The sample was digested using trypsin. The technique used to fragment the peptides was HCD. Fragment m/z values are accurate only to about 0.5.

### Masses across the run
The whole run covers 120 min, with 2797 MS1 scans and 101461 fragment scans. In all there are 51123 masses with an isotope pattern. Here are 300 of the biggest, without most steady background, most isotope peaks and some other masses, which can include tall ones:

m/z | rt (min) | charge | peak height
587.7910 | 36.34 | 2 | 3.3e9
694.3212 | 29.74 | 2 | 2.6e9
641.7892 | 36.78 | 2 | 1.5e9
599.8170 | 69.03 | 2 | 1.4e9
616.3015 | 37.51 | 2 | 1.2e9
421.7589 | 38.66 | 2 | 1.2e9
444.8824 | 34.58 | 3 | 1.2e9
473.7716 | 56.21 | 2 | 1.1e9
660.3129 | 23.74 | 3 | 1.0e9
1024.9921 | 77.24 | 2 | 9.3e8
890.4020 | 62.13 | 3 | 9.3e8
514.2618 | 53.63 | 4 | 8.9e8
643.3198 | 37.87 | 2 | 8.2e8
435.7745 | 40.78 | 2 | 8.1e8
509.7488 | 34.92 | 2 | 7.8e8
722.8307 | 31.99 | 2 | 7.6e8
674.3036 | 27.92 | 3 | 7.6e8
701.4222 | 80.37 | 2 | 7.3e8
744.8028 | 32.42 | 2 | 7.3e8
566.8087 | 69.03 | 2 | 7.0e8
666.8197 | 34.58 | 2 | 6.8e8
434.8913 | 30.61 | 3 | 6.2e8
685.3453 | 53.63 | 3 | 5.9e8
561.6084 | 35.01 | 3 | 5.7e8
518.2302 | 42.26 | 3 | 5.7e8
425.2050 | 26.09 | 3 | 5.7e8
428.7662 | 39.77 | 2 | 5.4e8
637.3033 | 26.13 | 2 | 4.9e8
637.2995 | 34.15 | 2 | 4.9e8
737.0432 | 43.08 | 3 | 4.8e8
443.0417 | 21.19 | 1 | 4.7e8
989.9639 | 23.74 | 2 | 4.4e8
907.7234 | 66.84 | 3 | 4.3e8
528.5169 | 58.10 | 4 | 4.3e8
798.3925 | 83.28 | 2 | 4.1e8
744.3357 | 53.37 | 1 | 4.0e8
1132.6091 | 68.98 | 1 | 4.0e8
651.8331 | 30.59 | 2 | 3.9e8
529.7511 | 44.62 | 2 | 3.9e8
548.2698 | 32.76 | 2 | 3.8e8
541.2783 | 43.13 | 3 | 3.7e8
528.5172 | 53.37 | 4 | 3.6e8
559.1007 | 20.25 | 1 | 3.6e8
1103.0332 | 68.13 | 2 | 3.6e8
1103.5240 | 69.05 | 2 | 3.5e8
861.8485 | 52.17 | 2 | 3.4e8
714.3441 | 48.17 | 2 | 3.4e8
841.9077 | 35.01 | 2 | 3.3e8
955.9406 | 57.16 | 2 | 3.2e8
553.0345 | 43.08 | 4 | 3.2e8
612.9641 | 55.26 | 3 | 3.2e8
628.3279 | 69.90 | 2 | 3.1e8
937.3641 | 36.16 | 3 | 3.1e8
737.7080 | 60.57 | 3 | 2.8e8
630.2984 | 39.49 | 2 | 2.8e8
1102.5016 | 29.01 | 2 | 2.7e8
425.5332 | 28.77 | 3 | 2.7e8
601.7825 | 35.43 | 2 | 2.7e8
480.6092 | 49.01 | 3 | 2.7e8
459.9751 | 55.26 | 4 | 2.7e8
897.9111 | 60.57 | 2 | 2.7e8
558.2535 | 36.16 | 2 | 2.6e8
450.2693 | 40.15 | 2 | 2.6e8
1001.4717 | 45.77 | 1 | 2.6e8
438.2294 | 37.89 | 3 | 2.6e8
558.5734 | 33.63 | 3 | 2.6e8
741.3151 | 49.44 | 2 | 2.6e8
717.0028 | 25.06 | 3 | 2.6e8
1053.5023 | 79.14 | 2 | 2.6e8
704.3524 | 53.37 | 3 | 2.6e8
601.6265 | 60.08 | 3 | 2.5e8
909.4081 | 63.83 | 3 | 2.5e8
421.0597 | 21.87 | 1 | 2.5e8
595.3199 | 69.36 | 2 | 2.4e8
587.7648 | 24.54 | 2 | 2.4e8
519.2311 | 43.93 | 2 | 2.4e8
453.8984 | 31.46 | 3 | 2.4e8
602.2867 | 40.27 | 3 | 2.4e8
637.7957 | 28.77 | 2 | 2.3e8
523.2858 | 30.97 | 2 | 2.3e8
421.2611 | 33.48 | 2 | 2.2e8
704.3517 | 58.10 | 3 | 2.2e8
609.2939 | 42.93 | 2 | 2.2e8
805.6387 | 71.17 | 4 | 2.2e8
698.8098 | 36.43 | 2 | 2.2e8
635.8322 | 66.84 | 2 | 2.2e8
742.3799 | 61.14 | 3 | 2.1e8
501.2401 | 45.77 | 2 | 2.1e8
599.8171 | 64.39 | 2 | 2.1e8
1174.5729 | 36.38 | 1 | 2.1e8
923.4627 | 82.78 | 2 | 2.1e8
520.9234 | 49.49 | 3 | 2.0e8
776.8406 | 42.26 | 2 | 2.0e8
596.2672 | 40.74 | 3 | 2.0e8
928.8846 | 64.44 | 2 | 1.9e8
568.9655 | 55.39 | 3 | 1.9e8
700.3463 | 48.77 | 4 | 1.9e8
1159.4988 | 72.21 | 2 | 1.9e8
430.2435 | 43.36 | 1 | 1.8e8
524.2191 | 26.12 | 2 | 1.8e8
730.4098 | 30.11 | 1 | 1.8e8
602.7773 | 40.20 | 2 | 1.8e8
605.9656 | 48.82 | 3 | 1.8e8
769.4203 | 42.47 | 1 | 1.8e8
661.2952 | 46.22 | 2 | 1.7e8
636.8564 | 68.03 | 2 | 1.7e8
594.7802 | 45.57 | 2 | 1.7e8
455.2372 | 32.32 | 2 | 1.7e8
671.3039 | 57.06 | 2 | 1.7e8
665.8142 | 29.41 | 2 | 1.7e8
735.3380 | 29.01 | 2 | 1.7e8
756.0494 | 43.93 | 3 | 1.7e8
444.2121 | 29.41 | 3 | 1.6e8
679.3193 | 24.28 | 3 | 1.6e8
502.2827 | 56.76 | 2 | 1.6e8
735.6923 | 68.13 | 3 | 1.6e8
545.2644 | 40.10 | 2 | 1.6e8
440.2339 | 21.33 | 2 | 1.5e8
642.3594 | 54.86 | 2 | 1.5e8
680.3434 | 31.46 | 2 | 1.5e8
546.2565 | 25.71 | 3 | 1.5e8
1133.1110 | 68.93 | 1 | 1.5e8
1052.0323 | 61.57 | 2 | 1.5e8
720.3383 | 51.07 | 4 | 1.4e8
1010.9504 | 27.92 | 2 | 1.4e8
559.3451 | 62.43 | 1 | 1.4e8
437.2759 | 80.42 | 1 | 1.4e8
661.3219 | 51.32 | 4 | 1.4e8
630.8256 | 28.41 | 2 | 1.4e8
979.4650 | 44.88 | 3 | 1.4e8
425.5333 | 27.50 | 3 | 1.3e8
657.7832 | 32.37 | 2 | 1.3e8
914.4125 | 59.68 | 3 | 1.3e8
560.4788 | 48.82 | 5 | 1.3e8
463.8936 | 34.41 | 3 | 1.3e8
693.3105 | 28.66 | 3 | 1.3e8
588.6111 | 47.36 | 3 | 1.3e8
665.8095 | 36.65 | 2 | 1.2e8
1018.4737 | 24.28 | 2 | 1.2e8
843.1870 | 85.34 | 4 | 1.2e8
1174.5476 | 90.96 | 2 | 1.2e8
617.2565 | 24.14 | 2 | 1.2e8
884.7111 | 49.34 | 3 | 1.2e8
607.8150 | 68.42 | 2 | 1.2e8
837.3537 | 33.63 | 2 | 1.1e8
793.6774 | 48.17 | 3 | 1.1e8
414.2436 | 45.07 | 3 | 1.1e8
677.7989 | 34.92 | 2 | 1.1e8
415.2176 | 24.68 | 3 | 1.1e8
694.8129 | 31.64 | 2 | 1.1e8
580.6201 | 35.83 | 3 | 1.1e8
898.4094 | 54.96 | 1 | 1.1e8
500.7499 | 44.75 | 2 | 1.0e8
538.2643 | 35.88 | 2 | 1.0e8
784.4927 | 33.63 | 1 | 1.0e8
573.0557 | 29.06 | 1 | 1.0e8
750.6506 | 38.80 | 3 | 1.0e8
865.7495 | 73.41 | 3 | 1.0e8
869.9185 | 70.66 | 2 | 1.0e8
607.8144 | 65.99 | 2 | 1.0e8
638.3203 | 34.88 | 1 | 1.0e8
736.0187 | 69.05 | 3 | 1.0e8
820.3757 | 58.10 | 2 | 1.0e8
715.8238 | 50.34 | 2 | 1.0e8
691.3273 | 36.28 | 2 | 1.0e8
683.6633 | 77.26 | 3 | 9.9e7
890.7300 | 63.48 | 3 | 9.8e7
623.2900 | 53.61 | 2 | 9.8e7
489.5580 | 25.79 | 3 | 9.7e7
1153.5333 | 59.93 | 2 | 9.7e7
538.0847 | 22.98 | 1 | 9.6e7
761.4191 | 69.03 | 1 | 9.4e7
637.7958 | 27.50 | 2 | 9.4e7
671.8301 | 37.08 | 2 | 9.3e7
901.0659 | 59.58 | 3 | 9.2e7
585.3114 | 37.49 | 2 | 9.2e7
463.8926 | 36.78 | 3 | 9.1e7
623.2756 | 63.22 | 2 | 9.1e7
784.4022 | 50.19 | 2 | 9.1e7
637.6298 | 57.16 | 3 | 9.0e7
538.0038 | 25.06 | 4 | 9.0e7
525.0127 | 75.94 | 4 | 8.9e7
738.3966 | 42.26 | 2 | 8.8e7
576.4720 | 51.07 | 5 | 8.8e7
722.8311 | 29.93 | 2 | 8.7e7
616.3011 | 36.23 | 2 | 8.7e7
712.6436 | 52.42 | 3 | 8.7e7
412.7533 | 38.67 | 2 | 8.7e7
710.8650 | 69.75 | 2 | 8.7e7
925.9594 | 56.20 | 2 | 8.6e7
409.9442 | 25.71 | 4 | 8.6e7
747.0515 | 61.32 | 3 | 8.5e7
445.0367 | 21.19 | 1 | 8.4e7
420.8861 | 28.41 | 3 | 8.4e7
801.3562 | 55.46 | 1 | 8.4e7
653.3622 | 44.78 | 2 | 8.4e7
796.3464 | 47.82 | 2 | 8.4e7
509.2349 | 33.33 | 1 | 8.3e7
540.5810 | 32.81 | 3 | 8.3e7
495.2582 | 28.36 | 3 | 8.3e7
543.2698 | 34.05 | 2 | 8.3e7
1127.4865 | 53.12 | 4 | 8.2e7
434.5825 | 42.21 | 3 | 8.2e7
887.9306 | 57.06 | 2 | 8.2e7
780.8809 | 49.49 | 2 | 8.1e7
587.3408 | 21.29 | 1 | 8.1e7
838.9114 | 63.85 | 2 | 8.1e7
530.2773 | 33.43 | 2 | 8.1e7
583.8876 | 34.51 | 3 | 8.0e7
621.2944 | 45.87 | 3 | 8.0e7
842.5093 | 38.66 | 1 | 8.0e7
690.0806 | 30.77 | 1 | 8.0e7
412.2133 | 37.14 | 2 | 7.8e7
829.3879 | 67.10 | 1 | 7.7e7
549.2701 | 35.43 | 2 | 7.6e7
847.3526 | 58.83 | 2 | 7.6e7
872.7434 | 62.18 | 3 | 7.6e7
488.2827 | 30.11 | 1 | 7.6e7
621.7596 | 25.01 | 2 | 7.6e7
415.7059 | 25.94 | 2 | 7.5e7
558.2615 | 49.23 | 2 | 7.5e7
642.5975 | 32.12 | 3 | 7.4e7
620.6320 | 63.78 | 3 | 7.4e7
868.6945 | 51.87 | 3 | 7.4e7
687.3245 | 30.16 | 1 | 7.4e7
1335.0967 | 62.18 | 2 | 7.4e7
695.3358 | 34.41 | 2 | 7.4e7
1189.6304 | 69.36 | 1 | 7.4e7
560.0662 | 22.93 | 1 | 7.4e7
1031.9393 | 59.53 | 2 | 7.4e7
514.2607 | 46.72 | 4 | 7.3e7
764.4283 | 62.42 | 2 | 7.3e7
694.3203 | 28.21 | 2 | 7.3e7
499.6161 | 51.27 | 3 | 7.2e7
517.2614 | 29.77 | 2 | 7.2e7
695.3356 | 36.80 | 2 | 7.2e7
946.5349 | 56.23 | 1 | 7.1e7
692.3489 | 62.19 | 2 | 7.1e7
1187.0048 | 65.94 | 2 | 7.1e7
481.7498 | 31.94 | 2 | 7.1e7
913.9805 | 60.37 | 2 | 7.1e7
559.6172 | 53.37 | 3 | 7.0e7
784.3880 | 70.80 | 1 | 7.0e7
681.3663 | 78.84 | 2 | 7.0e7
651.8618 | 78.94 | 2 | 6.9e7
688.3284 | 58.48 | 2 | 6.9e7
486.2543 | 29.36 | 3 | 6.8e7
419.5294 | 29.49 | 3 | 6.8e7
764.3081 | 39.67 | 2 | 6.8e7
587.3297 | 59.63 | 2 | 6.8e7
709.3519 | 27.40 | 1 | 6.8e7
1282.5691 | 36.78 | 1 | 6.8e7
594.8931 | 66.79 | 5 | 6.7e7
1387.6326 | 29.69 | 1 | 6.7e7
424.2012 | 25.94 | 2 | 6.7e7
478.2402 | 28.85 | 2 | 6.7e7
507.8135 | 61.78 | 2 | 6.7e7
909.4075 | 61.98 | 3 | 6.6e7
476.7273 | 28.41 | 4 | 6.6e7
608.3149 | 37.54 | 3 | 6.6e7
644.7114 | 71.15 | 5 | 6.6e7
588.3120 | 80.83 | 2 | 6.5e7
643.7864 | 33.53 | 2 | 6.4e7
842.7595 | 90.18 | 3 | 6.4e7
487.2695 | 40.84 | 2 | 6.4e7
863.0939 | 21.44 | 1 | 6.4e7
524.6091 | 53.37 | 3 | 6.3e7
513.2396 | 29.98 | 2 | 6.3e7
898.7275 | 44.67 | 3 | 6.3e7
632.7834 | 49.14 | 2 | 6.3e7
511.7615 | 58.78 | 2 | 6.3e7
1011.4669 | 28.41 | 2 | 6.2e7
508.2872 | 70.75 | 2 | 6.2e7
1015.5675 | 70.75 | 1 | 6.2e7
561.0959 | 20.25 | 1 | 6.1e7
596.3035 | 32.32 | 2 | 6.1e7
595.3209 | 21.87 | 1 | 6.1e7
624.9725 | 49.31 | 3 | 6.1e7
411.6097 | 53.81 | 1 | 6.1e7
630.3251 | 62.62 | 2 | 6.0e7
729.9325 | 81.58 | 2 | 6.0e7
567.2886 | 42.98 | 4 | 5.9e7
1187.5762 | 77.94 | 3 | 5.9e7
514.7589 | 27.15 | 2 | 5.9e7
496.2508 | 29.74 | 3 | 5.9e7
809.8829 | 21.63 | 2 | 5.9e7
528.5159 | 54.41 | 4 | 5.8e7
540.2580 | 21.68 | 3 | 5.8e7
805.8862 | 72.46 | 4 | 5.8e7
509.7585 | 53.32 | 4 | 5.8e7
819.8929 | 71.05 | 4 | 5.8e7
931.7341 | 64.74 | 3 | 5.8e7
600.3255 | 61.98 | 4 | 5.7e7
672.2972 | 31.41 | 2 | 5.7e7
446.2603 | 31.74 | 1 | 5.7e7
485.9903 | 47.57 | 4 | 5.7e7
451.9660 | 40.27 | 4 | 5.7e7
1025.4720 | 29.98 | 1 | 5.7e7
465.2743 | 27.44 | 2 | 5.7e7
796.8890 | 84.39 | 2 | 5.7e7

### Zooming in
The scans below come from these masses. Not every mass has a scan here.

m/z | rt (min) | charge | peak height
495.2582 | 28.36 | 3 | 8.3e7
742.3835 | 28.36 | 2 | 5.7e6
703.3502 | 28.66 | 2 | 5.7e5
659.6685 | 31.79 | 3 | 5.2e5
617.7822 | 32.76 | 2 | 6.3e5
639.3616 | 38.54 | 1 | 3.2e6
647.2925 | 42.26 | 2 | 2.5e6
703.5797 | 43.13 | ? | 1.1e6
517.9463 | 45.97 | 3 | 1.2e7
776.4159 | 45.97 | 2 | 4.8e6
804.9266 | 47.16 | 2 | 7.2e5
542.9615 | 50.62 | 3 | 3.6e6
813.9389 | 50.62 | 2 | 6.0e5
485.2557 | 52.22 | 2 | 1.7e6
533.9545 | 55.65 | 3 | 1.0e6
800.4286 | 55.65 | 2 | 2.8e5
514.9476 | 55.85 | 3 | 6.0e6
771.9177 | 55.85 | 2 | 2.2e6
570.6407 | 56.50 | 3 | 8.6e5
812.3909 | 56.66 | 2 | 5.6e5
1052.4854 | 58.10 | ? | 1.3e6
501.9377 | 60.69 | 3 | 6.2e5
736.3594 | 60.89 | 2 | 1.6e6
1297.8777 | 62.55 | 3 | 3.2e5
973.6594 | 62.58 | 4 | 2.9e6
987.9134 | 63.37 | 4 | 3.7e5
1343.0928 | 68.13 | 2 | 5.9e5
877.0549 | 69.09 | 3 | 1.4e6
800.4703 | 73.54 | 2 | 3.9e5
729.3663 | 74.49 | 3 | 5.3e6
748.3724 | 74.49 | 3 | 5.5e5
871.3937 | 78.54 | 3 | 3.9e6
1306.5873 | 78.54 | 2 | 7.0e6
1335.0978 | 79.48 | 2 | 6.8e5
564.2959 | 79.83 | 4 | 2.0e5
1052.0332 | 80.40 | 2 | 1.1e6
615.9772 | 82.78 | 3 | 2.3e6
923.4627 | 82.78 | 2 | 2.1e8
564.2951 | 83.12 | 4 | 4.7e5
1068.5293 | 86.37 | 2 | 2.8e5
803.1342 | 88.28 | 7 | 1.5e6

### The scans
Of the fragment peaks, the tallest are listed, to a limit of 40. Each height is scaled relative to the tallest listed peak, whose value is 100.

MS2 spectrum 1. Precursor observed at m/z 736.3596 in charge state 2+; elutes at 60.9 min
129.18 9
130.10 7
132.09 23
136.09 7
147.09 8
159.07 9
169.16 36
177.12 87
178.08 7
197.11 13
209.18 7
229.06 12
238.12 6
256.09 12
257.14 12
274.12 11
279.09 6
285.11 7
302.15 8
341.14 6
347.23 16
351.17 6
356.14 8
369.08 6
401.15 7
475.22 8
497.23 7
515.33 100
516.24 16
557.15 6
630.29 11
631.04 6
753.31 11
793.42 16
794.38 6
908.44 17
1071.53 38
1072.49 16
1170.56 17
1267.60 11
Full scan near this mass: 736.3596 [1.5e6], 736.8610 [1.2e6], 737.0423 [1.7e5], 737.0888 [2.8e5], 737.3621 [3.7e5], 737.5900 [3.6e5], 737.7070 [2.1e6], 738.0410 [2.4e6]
Call: GFPVYDYDPASLK
Confidence in the match: almost certain, 99%
Ions assigned:
129.18  y1-H2O
136.09  immonium Y
147.09  y1
177.12  a2
274.12  a3
285.11  b3-NH3
302.15  b3
347.23  y3
497.23  y5-H2O
515.33  y5
516.24  y5 isotope
630.29  y6
793.42  y7
794.38  y7 isotope
908.44  y8
1071.53  y9
1072.49  y9 isotope
1170.56  y10
1267.60  y11

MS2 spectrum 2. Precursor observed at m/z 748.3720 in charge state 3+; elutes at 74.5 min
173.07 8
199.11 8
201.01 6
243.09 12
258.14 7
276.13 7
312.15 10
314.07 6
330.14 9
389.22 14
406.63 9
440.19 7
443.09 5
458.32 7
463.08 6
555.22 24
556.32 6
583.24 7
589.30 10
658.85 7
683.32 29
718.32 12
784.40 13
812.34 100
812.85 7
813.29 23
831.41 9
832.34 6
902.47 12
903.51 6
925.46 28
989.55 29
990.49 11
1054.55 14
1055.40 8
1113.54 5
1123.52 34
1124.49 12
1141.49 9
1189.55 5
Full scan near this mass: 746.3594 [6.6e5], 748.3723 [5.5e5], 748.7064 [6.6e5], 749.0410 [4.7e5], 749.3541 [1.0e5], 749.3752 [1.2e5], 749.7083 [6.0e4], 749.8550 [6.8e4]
Call: [+57.0215]-RPEDQELESLSAIEAELEK
Confidence in the match: more likely than not, 65%
Close rivals: none of these (less likely, 35%)
Ions assigned:
258.14  y2-H2O
276.13  y2
389.22  y3
406.63  b6++
440.19  b3
555.22  b4
556.32  b4 isotope
589.30  y5
683.32  b5
718.32  y6
784.40  a6
812.34  b6
831.41  y7
832.34  y7 isotope
902.47  y8
903.51  y8 isotope
925.46  b7
989.55  y9
990.49  y9 isotope
1054.55  b8
1055.40  b8 isotope
1123.52  b9-H2O
1124.49  b9-H2O isotope
1141.49  b9
1189.55  y11

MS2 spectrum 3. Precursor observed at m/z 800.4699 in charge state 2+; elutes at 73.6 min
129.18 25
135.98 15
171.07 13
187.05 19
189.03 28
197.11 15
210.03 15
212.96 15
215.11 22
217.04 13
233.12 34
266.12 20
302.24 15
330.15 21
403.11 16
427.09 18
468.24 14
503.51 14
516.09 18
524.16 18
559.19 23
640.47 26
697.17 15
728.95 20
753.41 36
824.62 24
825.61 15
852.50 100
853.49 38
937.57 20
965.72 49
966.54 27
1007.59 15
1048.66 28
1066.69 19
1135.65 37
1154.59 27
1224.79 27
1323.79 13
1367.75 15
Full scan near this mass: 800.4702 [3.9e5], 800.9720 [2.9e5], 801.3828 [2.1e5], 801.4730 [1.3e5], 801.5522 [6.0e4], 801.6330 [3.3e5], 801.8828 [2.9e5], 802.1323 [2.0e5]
Call: LVVRGDIVLTSVDTL
Confidence in the match: almost certain, 99%
Ions assigned:
215.11  y2-H2O
233.12  y2
330.15  y3-H2O
468.24  b4
640.47  b6
753.41  b7
852.50  b8
853.49  b8 isotope
965.72  b9
966.54  b9 isotope
1048.66  b10-H2O
1066.69  b10
1135.65  b11-H2O
1224.79  a12
1367.75  b13

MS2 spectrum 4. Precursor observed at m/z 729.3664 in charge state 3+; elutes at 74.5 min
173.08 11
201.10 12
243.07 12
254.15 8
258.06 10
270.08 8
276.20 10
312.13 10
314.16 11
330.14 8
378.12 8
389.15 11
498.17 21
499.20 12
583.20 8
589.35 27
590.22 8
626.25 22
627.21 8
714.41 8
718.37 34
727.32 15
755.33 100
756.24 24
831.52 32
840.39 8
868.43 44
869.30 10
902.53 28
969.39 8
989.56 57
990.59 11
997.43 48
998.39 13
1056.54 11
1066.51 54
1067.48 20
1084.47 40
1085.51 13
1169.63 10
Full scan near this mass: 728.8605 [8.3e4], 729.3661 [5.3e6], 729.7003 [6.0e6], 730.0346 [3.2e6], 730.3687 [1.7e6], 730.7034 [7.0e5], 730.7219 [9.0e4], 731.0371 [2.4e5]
Call: RPEDQELESLSAIEAELEK
Confidence in the match: almost certain, 99%
Ions assigned:
254.15  b2
258.06  y2-H2O
276.20  y2
378.12  b6++
389.15  y3
498.17  b4
589.35  y5
590.22  y5 isotope
626.25  b5
627.21  b5 isotope
718.37  y6
727.32  a6
755.33  b6
756.24  b6 isotope
831.52  y7
840.39  a7
868.43  b7
869.30  b7 isotope
902.53  y8
969.39  a8
989.56  y9
990.59  y9 isotope
997.43  b8
998.39  b8 isotope
1066.51  b9-H2O
1067.48  b9-H2O isotope
1084.47  b9
1085.51  b9 isotope

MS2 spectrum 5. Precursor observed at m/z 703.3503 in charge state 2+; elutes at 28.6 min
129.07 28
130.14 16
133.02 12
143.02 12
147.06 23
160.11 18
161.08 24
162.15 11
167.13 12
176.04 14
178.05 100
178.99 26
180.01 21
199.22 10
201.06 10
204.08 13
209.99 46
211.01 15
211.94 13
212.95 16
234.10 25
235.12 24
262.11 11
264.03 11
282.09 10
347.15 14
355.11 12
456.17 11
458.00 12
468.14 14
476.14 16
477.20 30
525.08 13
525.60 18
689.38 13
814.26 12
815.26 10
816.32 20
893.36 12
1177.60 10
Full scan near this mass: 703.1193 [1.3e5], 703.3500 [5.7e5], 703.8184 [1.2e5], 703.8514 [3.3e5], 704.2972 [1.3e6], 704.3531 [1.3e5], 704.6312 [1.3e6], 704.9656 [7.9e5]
Call: EVASNSELVQSSR
Confidence in the match: more likely than not, 75%
Close rivals: EVATNTEALQSSR (less likely, 5%); none of these (less likely, 20%)
Ions assigned for the first candidate:
201.06  a2
262.11  y2
282.09  b3-H2O
477.20  y4
689.38  y6
1177.60  y11

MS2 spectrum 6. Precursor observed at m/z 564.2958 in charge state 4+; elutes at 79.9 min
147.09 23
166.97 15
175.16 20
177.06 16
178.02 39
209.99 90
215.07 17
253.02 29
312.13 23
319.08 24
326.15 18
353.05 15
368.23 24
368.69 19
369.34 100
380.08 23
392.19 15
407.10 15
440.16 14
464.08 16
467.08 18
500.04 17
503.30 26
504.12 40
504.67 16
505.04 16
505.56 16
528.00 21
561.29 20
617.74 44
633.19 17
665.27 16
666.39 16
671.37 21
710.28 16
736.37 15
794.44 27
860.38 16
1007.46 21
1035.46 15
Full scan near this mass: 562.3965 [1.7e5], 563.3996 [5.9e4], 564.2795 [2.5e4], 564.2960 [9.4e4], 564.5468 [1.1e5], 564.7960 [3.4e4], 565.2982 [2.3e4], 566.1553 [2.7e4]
Call: LEDHLEGIINIFH[+57.0215]QYSIR
Confidence in the match: highly likely, 90%
Ions assigned:
175.16  y1
215.07  a2
369.34  b6++
504.12  y7++
617.74  y9++
633.19  y15+++
666.39  y5
794.44  b7
860.38  y6
1007.46  y7

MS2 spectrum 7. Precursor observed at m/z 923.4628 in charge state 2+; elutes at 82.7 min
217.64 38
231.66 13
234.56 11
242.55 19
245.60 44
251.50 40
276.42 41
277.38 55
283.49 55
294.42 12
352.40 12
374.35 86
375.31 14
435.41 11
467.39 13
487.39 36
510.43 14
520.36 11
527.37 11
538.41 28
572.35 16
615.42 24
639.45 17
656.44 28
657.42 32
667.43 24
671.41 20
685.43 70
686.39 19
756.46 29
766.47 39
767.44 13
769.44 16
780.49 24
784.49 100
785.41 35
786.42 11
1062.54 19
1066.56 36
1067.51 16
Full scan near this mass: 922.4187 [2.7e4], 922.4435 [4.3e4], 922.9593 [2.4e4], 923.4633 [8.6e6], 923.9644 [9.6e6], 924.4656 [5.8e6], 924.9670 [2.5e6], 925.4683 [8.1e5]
Call: LHTDAFVPGQPFELQF
Confidence in the match: almost certain, 99%
Ions assigned:
251.50  b2
294.42  y2
352.40  b3
467.39  b4
510.43  a5
520.36  b5-H2O
538.41  b5
657.42  a6
667.43  b6-H2O
685.43  b6
686.39  b6 isotope
756.46  a7
766.47  b7-H2O
767.44  b7-H2O isotope
780.49  y6
784.49  b7
785.41  b7 isotope
1062.54  y9
1066.56  b10
1067.51  b10 isotope

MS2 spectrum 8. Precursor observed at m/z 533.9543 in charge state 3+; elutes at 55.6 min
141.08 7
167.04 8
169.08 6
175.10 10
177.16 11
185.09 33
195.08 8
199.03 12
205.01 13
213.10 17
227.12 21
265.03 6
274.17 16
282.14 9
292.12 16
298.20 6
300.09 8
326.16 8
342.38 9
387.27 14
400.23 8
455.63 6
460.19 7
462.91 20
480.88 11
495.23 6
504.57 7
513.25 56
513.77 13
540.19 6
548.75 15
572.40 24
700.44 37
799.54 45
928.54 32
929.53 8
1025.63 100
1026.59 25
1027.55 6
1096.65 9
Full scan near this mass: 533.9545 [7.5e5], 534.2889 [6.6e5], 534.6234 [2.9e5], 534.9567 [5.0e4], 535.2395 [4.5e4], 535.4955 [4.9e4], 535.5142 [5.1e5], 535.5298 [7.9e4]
Call: DPSGFAPEVQK[+57.0215]IVR
Confidence in the match: highly likely, 90%
Ions assigned:
175.10  y1
185.09  a2
195.08  b2-H2O
213.10  b2
274.17  y2
282.14  b3-H2O
300.09  b3
387.27  y3
400.23  y6++
513.25  y8++
548.75  y9++
572.40  y4
700.44  y5
799.54  y6
928.54  y7
929.53  y7 isotope
1025.63  y8
1026.59  y8 isotope
1096.65  y9

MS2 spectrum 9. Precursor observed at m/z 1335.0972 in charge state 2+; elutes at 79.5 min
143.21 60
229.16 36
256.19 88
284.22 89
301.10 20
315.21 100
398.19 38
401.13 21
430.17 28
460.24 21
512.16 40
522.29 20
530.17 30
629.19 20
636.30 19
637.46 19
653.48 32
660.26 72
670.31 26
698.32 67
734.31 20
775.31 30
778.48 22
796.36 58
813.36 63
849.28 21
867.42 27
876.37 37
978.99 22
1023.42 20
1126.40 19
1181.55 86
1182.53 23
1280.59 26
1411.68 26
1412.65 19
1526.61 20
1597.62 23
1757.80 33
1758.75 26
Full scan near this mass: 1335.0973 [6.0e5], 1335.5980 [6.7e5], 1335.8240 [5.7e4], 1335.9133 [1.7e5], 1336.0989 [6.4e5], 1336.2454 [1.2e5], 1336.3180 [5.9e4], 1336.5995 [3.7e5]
Call: [+57.0215]-LLNNWDVC[+57.0215]ADMVGTFTDTEDPAK
Confidence in the match: more likely than not, 75%
Close rivals: none of these (less likely, 25%)
Ions assigned:
143.21  a1
256.19  a2
284.22  b2
315.21  y3
398.19  b3
430.17  y4
512.16  b4
660.26  y6
670.31  a5
698.32  b5
775.31  y7
796.36  b6-NH3
813.36  b6
876.37  y8
1023.42  y9
1126.40  b9-NH3
1181.55  y11
1182.53  y11 isotope
1280.59  y12
1411.68  y13
1412.65  y13 isotope
1526.61  y14
1597.62  y15
1757.80  y16
1758.75  y16 isotope

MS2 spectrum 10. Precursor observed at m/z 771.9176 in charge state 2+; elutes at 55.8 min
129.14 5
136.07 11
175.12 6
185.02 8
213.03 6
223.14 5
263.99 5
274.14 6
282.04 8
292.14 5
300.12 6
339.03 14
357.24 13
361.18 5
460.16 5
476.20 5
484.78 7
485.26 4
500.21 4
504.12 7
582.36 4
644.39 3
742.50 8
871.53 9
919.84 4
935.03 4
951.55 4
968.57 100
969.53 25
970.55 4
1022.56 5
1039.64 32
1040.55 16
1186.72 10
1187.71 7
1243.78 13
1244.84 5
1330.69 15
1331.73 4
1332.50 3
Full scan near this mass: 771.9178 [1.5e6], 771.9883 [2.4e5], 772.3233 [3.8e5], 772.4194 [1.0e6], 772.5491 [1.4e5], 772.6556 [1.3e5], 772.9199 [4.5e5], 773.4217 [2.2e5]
Relative to scan 8, the neutral mass is about 57.02 Da lighter. The peaks in common include that scan's b2, b3, y1 and y2. Moved by the same mass, divided by the ion's charge: scan 8's y6 to 742.50, y7 to 871.53, y8 to 968.57, y8++ to 484.78, y9 to 1039.64.
Call: DPSGFAPEVQKIVR
Confidence in the match: almost certain, 99%
Ions assigned:
175.12  y1
185.02  a2
213.03  b2
274.14  y2
282.04  b3-H2O
300.12  b3
339.03  b4-H2O
357.24  b4
476.20  a5
484.78  y8++
504.12  b5
644.39  a7
742.50  y6
871.53  y7
951.55  y8-NH3
968.57  y8
969.53  y8 isotope
1022.56  y9-NH3
1039.64  y9
1040.55  y9 isotope
1186.72  y10
1187.71  y10 isotope
1243.78  y11
1244.84  y11 isotope
1330.69  y12
1331.73  y12 isotope

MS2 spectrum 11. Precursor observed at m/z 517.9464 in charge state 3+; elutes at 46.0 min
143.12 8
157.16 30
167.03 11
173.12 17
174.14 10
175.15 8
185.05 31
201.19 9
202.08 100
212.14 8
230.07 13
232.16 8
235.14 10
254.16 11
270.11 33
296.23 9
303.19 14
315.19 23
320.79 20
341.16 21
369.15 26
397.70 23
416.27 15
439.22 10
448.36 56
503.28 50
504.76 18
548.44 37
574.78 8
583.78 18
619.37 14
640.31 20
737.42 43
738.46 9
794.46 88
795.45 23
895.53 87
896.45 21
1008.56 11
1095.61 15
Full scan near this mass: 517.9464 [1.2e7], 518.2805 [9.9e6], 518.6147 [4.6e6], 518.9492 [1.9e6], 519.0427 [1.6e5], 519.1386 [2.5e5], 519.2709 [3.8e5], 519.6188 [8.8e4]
Call: SNLAASLTGPHSIAGR
Confidence in the match: almost certain, 99%
Ions assigned:
157.16  y1-H2O
175.15  y1
185.05  b2-NH3
202.08  b2
232.16  y2
303.19  y3
315.19  b3
320.79  y6++
369.15  b4-NH3 or y7++
397.70  y8++
416.27  y4
439.22  b5-H2O or y9-H2O++
448.36  y9++
503.28  y5
504.76  y10++
548.44  y11++
574.78  y12-H2O++
583.78  y12++
619.37  y13++
640.31  y6 or b7-NH3
737.42  y7
738.46  y7 isotope
794.46  y8
795.45  y8 isotope
895.53  y9
896.45  y9 isotope
1008.56  y10
1095.61  y11

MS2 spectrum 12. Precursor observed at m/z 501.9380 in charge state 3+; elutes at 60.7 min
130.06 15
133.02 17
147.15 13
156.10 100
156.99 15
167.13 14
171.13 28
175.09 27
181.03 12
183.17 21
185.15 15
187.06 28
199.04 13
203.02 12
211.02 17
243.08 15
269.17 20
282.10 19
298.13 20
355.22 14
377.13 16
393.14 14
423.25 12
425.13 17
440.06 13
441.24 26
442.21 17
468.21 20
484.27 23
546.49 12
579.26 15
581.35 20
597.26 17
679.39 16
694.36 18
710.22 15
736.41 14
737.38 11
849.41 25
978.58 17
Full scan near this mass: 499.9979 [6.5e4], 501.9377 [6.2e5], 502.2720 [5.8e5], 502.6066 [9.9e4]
Call: LPTTLELGHC[+57.0215]IIH
Confidence in the match: almost certain, 99%
Ions assigned:
156.10  y1
183.17  a2
211.02  b2
269.17  y2
425.13  y7++
546.49  y9++
679.39  y5
736.41  y6
849.41  y7
978.58  y8

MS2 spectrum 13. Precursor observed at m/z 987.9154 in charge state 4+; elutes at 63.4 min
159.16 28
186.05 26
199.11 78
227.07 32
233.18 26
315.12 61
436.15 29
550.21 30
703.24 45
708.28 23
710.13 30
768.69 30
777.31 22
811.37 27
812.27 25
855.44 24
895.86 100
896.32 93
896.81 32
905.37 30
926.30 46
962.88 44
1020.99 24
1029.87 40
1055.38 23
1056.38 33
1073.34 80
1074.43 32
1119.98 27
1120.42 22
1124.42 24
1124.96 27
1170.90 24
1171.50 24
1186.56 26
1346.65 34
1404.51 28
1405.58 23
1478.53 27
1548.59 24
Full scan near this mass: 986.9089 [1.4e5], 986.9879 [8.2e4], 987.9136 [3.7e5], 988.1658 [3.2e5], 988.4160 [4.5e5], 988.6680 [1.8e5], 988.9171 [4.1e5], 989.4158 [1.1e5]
Call: LTDPH[+57.0215]GPFAQC[+57.0215]HSAVDPSTYYSNC[+57.0215]LFDTC[+57.0215]NC[+57.0215]EK
Confidence in the match: less likely, 15%
Close rivals: LTD[+57.0215]PHGPFAQC[+57.0215]HSAVDPSTYYSNC[+57.0215]LFDTC[+57.0215]NC[+57.0215]EK (less likely, 5%); LTDPHGPFAQC[+57.0215]H[+57.0215]SAVDPSTYYSNC[+57.0215]LFDTC[+57.0215]NC[+57.0215]EK (less likely, 5%); [+57.0215]-LTDPHGPFAQC[+57.0215]HSAVDPSTYYSNC[+57.0215]LFDTC[+57.0215]NC[+57.0215]EK (less likely, 5%); none of these (more likely than not, 70%)
Ions assigned for the first candidate:
436.15  y3
550.21  y4
710.13  y5 or b12++
811.37  y6
895.86  b16++
905.37  b8-NH3
926.30  y7
1055.38  y8-H2O
1056.38  y8-NH3
1073.34  y8
1074.43  y8 isotope
1119.98  b20++
1186.56  y9
1346.65  y10
1478.53  y24++
1548.59  a14

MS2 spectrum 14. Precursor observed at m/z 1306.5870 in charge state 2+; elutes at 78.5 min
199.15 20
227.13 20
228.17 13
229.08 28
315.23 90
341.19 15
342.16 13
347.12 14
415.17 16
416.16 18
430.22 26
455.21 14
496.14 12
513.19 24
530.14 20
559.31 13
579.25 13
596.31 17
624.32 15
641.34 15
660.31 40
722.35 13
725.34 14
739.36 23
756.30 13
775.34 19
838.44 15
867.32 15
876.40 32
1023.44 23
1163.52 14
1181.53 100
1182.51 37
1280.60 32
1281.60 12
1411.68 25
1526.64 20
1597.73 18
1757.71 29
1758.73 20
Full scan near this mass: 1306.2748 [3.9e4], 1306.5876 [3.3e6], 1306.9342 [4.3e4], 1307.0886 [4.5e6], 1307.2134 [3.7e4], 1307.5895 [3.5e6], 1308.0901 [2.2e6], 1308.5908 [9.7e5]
Call: LLNNWDVC[+57.0215]ADMVGTFTDTEDPAK
Confidence in the match: almost certain, 99%
Ions assigned:
199.15  a2
227.13  b2
315.23  y3
341.19  b3
430.22  y4
455.21  b4
559.31  y5
624.32  b5-NH3
641.34  b5
660.31  y6
739.36  b6-NH3
756.30  b6
775.34  y7
838.44  b7-NH3
876.40  y8
1023.44  y9
1163.52  y11-H2O
1181.53  y11
1182.51  y11 isotope
1280.60  y12
1281.60  y12 isotope
1411.68  y13
1526.64  y14
1597.73  y15
1757.71  y16
1758.73  y16 isotope

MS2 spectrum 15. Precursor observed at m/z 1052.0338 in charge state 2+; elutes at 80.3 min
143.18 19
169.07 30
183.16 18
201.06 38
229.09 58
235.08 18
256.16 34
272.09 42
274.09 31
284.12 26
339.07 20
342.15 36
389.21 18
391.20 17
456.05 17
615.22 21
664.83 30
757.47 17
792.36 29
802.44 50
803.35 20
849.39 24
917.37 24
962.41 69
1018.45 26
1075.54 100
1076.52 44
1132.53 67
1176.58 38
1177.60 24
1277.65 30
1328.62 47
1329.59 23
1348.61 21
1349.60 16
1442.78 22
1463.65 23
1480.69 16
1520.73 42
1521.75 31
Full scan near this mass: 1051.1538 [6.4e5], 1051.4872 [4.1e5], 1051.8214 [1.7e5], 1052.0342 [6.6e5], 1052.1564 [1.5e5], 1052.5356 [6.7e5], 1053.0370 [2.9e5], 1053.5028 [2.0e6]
Call: GPEEEHLGILGPVIAAEVGDT
Confidence in the match: almost certain, 99%
Ions assigned:
235.08  y2
256.16  a3
274.09  y3-H2O
284.12  b3
391.20  y4
615.22  b12++
664.83  b13++
792.36  b7
849.39  b8
962.41  b9
1075.54  b10
1076.52  b10 isotope
1132.53  b11
1328.62  b13
1329.59  b13 isotope

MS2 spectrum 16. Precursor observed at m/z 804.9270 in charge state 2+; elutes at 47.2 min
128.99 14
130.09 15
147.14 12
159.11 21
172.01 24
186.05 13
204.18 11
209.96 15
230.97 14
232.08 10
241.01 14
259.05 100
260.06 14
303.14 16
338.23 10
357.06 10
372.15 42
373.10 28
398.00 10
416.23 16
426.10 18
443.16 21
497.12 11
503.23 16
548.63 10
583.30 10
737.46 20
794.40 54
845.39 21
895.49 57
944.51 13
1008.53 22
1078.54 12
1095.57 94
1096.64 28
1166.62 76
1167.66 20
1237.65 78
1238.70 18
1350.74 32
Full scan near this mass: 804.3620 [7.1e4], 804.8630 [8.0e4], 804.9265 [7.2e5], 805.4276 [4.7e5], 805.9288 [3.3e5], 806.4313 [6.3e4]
Relative to scan 11, the neutral mass is about 57.02 Da heavier. Recurring here: that scan's y4, y5, y7, y8, y8++, y9, y10 and y11. Shifted by that mass: scan 11's b2 to 259.05, b3 to 372.15.
Call: [+57.0215]-SNLAASLTGPHSIAGR
Confidence in the match: about even, 60%
Close rivals: none of these (about even, 40%)
Ions assigned:
230.97  a2
232.08  y2
241.01  b2-H2O
259.05  b2
303.14  y3
372.15  b3
398.00  y8++
416.23  y4
426.10  b4-NH3
443.16  b4
497.12  b5-NH3
503.23  y5
583.30  b6-H2O
737.46  y7
794.40  y8
895.49  y9
1008.53  y10
1078.54  y11-NH3 or a11
1095.57  y11
1096.64  y11 isotope
1166.62  y12
1167.66  y12 isotope
1237.65  y13
1238.70  y13 isotope
1350.74  y14

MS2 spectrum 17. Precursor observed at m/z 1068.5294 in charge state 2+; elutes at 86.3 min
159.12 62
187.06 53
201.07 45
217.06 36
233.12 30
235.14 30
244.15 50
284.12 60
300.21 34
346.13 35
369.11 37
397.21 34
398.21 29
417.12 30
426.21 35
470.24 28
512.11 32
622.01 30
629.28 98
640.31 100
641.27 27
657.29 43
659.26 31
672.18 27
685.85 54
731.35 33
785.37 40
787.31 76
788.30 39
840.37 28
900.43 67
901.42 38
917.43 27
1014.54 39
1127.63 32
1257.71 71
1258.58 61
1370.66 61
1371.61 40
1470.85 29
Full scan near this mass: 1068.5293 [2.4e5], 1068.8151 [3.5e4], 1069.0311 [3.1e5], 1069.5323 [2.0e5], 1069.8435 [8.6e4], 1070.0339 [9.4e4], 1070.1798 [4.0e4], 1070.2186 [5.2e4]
Call: KDPEGLFLQDNIVAEFSVD
Confidence in the match: highly likely, 90%
Ions assigned:
233.12  y2
244.15  b2
470.24  b4
629.28  b11++
640.31  b6
641.27  b6 isotope
685.85  b12++
787.31  b7
788.30  b7 isotope
900.43  b8
901.42  b8 isotope
1257.71  b11
1258.58  b11 isotope
1370.66  b12
1371.61  b12 isotope

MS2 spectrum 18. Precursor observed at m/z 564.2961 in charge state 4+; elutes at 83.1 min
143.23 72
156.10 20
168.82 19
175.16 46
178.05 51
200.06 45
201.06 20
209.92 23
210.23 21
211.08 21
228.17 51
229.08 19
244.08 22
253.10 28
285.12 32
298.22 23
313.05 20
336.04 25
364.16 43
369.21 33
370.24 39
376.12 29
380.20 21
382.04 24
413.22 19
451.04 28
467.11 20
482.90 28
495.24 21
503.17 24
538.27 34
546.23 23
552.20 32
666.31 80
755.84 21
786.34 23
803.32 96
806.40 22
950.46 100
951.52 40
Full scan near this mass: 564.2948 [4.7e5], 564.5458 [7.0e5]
Call: [+57.0215]-LEDHLEGIINIFHQYSIR
Confidence in the match: less likely, 25%
Close rivals: LEDH[+57.0215]LEGIINIFHQYSIR (less likely, 5%); none of these (more likely than not, 70%)
Ions assigned for the first candidate:
143.23  a1
175.16  y1
482.90  b8++
538.27  y4
552.20  b4
666.31  y5
803.32  y6
950.46  y7
951.52  y7 isotope

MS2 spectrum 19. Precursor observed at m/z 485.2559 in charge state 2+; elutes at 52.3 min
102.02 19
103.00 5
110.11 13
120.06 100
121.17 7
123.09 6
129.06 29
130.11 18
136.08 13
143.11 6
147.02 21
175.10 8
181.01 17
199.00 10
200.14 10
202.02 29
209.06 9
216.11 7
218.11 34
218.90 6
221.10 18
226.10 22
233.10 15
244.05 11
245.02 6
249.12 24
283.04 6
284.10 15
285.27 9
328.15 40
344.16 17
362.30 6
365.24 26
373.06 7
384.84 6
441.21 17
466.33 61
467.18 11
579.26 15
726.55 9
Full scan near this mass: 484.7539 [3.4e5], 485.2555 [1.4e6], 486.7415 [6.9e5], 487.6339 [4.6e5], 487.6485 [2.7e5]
Call: ENFITFAK
Confidence in the match: almost certain, 99%
Ions assigned:
102.02  a1
120.06  immonium F
129.06  y1-H2O
147.02  y1
200.14  y2-H2O
216.11  a2
218.11  y2
226.10  b2-H2O
244.05  b2
365.24  y3
373.06  b3-H2O
466.33  y4
467.18  y4 isotope
579.26  y5
726.55  y6

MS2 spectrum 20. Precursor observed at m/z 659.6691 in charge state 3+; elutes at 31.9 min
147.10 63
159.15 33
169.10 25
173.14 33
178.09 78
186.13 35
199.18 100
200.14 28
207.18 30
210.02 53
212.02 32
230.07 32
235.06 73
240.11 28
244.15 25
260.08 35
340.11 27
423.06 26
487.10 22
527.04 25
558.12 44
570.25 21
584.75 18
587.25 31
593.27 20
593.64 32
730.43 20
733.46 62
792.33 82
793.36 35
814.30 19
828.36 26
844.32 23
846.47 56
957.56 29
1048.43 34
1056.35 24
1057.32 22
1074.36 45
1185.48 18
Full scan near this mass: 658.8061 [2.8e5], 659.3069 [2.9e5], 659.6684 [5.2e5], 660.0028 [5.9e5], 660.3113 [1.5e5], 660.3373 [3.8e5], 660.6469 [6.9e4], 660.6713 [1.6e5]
Call: YAAKEGD[+57.0215]PNQLSKEELK
Confidence in the match: less likely, 15%
Close rivals: YAAKE[+57.0215]GDPNQLSKEELK (less likely, 15%); YAAK[+57.0215]EGDPNQLSKEELK (less likely, 10%); none of these (about even, 60%)
Ions assigned for the first candidate:
147.10  y1
207.18  a2
235.06  b2
260.08  y2
558.12  y14+++
584.75  y10-NH3++ or y10-H2O++
593.64  y10++
730.43  b13++
733.46  y6
792.33  b7
793.36  b7 isotope
828.36  y7-H2O or y14-NH3++
846.47  y7
957.56  y8-NH3
1185.48  y10

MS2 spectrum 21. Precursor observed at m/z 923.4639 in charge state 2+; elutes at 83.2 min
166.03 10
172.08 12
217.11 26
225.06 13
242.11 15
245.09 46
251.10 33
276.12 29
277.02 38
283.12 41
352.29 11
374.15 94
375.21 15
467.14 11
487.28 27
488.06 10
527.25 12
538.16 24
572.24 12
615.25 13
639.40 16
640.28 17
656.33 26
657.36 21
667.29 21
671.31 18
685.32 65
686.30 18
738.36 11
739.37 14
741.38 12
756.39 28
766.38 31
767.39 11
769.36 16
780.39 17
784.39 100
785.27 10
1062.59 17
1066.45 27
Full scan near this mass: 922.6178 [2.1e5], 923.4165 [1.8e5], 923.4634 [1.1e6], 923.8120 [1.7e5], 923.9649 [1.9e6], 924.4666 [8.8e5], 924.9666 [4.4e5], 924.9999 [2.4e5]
The same precursor as scan 7 and at about the same time. The peaks in common include that scan's b3, b4, b5, b6, b7, b10, y6 and y9.
Call: LHTDAFVPGQPFELQF
Confidence in the match: almost certain, 99%
Ions assigned:
166.03  y1
251.10  b2
276.12  y2-H2O
352.29  b3
467.14  b4
538.16  b5
667.29  b6-H2O
685.32  b6
686.30  b6 isotope
756.39  a7
766.38  b7-H2O
767.39  b7-H2O isotope
780.39  y6
784.39  b7
785.27  b7 isotope
1062.59  y9
1066.45  b10

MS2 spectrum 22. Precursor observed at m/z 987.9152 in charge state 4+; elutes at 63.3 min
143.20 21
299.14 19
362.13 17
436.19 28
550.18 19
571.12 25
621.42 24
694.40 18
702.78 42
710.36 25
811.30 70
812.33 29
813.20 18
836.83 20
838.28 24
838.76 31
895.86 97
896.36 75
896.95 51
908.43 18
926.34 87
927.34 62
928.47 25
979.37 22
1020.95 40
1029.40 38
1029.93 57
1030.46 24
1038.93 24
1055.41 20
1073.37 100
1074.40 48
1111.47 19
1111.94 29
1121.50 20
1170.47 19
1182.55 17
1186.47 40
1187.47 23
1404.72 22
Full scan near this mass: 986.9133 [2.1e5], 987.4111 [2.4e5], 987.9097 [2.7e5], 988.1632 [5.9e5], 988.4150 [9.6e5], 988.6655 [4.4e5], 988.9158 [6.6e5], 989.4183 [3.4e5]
Call: LTDPHGPFAQC[+57.0215]H[+57.0215]SAVDPSTYYSNC[+57.0215]LFDTC[+57.0215]NC[+57.0215]EK
Confidence in the match: less likely, 10%
Close rivals: LTDPH[+57.0215]GPFAQC[+57.0215]HSAVDPSTYYSNC[+57.0215]LFDTC[+57.0215]NC[+57.0215]EK (less likely, 10%); [+57.0215]-LTDPHGPFAQC[+57.0215]HSAVDPSTYYSNC[+57.0215]LFDTC[+57.0215]NC[+57.0215]EK (less likely, 5%); none of these (more likely than not, 75%)
Ions assigned for the first candidate:
436.19  y3
550.18  y4
621.42  b6
710.36  y5
811.30  y6
812.33  y6 isotope
838.76  b15++
895.86  b16++
926.34  y7
927.34  y7 isotope
1029.93  b19-H2O++ or b19-NH3++
1038.93  b19++
1055.41  y8-H2O
1073.37  y8
1074.40  y8 isotope
1111.47  b20-NH3++ or b20-H2O++
1186.47  y9
1187.47  y9 isotope

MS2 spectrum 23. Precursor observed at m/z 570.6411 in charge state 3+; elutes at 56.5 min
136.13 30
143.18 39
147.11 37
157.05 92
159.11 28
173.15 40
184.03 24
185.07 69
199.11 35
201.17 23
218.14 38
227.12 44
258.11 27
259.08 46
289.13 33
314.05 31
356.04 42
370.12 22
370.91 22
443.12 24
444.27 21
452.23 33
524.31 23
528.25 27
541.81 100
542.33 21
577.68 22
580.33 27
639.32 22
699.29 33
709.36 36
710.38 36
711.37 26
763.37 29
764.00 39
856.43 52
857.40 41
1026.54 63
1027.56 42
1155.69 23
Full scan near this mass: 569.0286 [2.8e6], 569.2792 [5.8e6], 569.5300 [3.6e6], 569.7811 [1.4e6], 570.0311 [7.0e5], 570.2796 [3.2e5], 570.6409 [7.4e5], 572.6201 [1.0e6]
Call: SPEELKGIFEKYAAK
Confidence in the match: almost certain, 99%
Ions assigned:
136.13  immonium Y
147.11  y1
157.05  a2
185.07  b2
201.17  y2-NH3
218.14  y2
289.13  y3
314.05  b3
443.12  b4
452.23  y4
528.25  a5
541.81  y14+++
577.68  y10++
580.33  y5
699.29  y12++
709.36  y6
763.37  y13++
856.43  y7
1026.54  y9
1027.56  y9 isotope

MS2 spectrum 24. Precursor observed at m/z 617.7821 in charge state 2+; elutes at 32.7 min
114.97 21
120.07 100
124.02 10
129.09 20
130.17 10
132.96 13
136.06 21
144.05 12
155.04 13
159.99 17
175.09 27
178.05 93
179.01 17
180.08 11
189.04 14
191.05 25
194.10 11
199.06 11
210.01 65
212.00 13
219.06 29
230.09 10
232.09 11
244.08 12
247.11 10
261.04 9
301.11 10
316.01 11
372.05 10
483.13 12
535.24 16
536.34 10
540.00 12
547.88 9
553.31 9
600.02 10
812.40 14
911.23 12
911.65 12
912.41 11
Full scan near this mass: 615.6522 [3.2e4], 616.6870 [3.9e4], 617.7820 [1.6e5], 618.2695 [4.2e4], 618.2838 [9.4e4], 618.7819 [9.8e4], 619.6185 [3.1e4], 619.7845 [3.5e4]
Call: no reliable match

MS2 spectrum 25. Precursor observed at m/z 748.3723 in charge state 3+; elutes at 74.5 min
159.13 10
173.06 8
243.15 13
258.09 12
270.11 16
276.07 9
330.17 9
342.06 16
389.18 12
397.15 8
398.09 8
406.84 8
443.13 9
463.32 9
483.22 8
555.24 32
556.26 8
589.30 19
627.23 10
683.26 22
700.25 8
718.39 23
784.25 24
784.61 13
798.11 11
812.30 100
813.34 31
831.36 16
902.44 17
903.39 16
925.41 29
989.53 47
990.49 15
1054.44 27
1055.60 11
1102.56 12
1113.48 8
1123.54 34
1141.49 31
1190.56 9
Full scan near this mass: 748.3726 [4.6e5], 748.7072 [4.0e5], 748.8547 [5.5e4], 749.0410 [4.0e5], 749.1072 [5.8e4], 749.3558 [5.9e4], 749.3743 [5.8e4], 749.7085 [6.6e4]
Relative to scan 4, this peptide measures about 57.02 Da heavier. Shared peaks include scan 4's y2, y3, y5, y6, y7, y8 and y9. Shifted by that mass, divided by the ion's charge: that scan's b4 to 555.24, b5 to 683.26, b6 to 812.30, b6++ to 406.84, b7 to 925.41.
Call: [+57.0215]-RPEDQELESLSAIEAELEK
Confidence in the match: about even, 55%
Close rivals: RPED[+57.0215]QELESLSAIEAELEK (less likely, 10%); RPE[+57.0215]DQELESLSAIEAELEK (less likely, 10%); none of these (less likely, 25%)
Ions assigned for the first candidate:
258.09  y2-H2O
276.07  y2
342.06  b5++
389.18  y3
406.84  b6++
463.32  b7++
555.24  b4
556.26  b4 isotope
589.30  y5
683.26  b5
700.25  y6-H2O
718.39  y6
812.30  b6
813.34  b6 isotope
831.36  y7
902.44  y8
925.41  b7
989.53  y9
990.49  y9 isotope
1054.44  b8
1055.60  b8 isotope
1102.56  y10
1123.54  b9-H2O
1141.49  b9

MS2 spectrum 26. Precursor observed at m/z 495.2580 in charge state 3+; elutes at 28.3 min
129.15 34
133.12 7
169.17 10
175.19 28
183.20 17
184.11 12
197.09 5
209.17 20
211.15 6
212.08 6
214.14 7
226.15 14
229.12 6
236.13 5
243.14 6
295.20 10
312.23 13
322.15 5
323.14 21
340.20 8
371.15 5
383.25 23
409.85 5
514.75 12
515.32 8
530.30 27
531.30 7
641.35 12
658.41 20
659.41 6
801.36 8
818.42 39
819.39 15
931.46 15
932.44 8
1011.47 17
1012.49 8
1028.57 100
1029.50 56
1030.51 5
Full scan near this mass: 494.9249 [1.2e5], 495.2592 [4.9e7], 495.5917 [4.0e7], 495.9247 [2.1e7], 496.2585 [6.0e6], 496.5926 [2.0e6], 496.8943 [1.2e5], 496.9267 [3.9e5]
Call: VNNKPIC[+57.0215]QFAHR
Confidence in the match: almost certain, 99%
Ions assigned:
175.19  y1
197.09  b2-NH3
214.14  b2
295.20  y2-NH3
312.23  y2
383.25  y3
409.85  y6++
514.75  y8++
530.30  y4
531.30  y4 isotope
641.35  y5-NH3
658.41  y5
659.41  y5 isotope
801.36  y6-NH3
818.42  y6
819.39  y6 isotope
931.46  y7
932.44  y7 isotope
1028.57  y8
1029.50  y8 isotope

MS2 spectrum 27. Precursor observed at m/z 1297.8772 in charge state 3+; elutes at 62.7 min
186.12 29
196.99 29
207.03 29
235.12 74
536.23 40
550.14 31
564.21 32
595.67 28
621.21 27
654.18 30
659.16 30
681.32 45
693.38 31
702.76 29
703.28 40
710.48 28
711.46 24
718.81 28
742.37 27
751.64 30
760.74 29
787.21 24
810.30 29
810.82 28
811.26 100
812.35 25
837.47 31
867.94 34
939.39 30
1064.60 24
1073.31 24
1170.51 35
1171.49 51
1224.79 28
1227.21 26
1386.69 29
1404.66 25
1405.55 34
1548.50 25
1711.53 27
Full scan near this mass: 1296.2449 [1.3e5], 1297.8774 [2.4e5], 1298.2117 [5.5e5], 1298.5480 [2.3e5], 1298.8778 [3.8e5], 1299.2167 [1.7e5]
Call: LTDPHGPFAQC[+57.0215]HSAVDPSTYYSNC[+57.0215]LFDTC[+57.0215]NC[+57.0215]EK
Confidence in the match: highly likely, 90%
Ions assigned:
196.99  b2-H2O
536.23  a5
550.14  y4
564.21  b5
621.21  b6
681.32  b12++
710.48  y5
760.74  b14++
810.30  b15++
811.26  y6
812.35  y6 isotope
1064.60  b10
1073.31  y8
1405.55  y23-H2O++

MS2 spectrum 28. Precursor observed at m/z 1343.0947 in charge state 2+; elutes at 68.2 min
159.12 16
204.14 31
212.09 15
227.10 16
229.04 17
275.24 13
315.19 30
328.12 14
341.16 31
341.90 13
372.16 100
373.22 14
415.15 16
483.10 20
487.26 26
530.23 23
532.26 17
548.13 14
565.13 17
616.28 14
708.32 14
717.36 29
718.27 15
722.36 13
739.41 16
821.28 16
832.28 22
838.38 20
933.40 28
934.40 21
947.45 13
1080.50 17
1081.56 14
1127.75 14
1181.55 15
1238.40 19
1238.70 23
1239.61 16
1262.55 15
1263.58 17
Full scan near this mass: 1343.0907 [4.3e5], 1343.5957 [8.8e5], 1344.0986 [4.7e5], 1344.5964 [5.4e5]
Call: no reliable match

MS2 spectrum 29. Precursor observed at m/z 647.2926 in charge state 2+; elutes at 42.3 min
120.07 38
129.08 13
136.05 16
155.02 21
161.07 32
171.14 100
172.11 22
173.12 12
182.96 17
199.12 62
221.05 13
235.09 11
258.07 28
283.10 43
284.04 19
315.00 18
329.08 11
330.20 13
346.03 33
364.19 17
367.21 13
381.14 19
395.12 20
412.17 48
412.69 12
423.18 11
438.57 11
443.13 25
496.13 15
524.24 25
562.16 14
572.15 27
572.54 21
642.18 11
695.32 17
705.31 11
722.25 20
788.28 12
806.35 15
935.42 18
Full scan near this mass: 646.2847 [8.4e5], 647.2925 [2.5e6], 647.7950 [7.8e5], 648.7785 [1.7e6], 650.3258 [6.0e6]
Call: VVFTDC[+57.0215]PGQEAA
Confidence in the match: highly likely, 85%
Close rivals: none of these (less likely, 15%)
Ions assigned:
120.07  immonium F
161.07  y2
171.14  a2
199.12  b2
346.03  b3
562.16  b5
572.15  y6
722.25  b6

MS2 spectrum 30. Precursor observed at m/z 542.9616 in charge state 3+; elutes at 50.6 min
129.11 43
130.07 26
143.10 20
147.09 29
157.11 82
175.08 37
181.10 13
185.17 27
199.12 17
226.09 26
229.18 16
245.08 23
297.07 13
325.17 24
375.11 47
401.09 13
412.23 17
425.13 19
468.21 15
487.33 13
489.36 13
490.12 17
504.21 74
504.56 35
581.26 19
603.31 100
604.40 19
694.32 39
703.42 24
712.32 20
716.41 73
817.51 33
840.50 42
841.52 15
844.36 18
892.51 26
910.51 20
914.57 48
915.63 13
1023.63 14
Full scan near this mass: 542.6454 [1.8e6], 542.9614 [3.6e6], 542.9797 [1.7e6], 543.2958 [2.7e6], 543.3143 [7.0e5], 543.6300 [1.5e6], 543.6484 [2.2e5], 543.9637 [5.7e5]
Call: ALTTDTAIHTDNLLK
Confidence in the match: highly likely, 90%
Ions assigned:
129.11  y1-H2O
147.09  y1
157.11  a2
185.17  b2
487.33  y4
603.31  b6
604.40  b6 isotope
703.42  y6
840.50  y7
841.52  y7 isotope

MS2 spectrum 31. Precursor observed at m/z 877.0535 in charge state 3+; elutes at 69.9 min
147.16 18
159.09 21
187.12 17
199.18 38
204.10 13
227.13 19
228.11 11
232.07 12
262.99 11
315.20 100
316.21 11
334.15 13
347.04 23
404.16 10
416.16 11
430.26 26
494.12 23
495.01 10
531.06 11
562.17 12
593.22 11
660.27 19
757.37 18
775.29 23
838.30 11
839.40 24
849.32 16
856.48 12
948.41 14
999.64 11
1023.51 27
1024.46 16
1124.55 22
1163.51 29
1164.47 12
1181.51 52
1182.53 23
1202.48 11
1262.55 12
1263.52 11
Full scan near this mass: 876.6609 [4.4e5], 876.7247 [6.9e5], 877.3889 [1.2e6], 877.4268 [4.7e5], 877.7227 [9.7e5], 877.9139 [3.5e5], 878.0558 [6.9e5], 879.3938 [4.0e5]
Call: LLN[+0.9840]NWDVC[+57.0215]ADM[+15.9949]VGTFTDTEDPAK
Confidence in the match: about even, 50%
Close rivals: LLNN[+0.9840]WDVC[+57.0215]ADM[+15.9949]VGTFTDTEDPAK (about even, 45%)
Ions assigned for the first candidate:
147.16  y1
159.09  immonium W
199.18  a2
227.13  b2
315.20  y3
430.26  y4
660.27  y6
757.37  b6
775.29  y7
839.40  b7-NH3
856.48  b7
1023.51  y9
1024.46  y9 isotope
1124.55  y10
1163.51  y11-H2O
1164.47  y11-H2O isotope
1181.51  y11
1182.53  y11 isotope
1202.48  b10

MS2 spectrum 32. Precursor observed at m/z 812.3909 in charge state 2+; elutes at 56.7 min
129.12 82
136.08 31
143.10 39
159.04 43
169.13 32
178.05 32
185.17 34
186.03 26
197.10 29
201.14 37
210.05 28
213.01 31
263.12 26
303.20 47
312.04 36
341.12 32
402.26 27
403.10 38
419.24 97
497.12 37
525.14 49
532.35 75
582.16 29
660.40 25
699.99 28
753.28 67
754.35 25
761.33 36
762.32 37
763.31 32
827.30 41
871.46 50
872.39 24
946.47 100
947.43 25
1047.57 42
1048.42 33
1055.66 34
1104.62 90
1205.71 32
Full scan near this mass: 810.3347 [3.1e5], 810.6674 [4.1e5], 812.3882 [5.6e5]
Call: VDFGTGTGQGGDIPFR
Confidence in the match: almost certain, 99%
Ions assigned:
197.10  b2-H2O
402.26  y3-NH3
419.24  y3 or b4
532.35  y4
660.40  b7-H2O
761.33  y7
946.47  y9
947.43  y9 isotope
1047.57  y10
1048.42  y10 isotope
1104.62  y11
1205.71  y12

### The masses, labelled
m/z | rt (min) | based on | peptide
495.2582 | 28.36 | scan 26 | VNNKPIC[+57.0215]QFAHR
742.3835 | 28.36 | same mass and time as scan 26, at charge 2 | VNNKPIC[+57.0215]QFAHR
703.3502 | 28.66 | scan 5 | EVASNSELVQSSR (uncertain)
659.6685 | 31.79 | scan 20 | YAAKEGD[+57.0215]PNQLSKEELK (only a guess)
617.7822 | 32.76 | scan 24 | unassigned
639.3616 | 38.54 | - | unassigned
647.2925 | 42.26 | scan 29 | VVFTDC[+57.0215]PGQEAA
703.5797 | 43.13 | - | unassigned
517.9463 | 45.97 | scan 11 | SNLAASLTGPHSIAGR
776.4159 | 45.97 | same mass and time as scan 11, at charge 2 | SNLAASLTGPHSIAGR
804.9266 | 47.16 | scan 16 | [+57.0215]-SNLAASLTGPHSIAGR (uncertain)
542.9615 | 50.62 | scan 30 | ALTTDTAIHTDNLLK
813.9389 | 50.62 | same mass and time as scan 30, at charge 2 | ALTTDTAIHTDNLLK
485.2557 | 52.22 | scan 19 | ENFITFAK
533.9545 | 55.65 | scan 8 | DPSGFAPEVQK[+57.0215]IVR
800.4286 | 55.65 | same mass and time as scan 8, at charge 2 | DPSGFAPEVQK[+57.0215]IVR
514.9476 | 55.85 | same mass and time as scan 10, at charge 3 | DPSGFAPEVQKIVR
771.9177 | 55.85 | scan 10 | DPSGFAPEVQKIVR
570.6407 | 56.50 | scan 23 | SPEELKGIFEKYAAK
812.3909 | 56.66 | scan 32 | VDFGTGTGQGGDIPFR
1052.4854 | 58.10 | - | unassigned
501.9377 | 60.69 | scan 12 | LPTTLELGHC[+57.0215]IIH
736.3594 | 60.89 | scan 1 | GFPVYDYDPASLK
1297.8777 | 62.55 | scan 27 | LTDPHGPFAQC[+57.0215]HSAVDPSTYYSNC[+57.0215]LFDTC[+57.0215]NC[+57.0215]EK
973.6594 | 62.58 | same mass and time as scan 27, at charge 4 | LTDPHGPFAQC[+57.0215]HSAVDPSTYYSNC[+57.0215]LFDTC[+57.0215]NC[+57.0215]EK
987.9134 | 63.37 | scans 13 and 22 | LTDPH[+57.0215]GPFAQC[+57.0215]HSAVDPSTYYSNC[+57.0215]LFDTC[+57.0215]NC[+57.0215]EK (only a guess)
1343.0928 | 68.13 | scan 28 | unassigned
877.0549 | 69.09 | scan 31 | LLN[+0.9840]NWDVC[+57.0215]ADM[+15.9949]VGTFTDTEDPAK (site uncertain)
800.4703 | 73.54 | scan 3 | LVVRGDIVLTSVDTL
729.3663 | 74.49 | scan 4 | RPEDQELESLSAIEAELEK
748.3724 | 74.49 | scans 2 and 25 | [+57.0215]-RPEDQELESLSAIEAELEK (uncertain)
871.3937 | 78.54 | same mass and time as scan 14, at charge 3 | LLNNWDVC[+57.0215]ADMVGTFTDTEDPAK
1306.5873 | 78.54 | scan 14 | LLNNWDVC[+57.0215]ADMVGTFTDTEDPAK
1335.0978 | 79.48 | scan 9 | [+57.0215]-LLNNWDVC[+57.0215]ADMVGTFTDTEDPAK (uncertain)
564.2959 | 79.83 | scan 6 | LEDHLEGIINIFH[+57.0215]QYSIR
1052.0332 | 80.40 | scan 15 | GPEEEHLGILGPVIAAEVGDT
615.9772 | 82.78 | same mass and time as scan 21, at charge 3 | LHTDAFVPGQPFELQF
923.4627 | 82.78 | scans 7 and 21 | LHTDAFVPGQPFELQF
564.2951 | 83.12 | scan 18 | [+57.0215]-LEDHLEGIINIFHQYSIR (only a guess)
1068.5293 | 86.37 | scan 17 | KDPEGLFLQDNIVAEFSVD
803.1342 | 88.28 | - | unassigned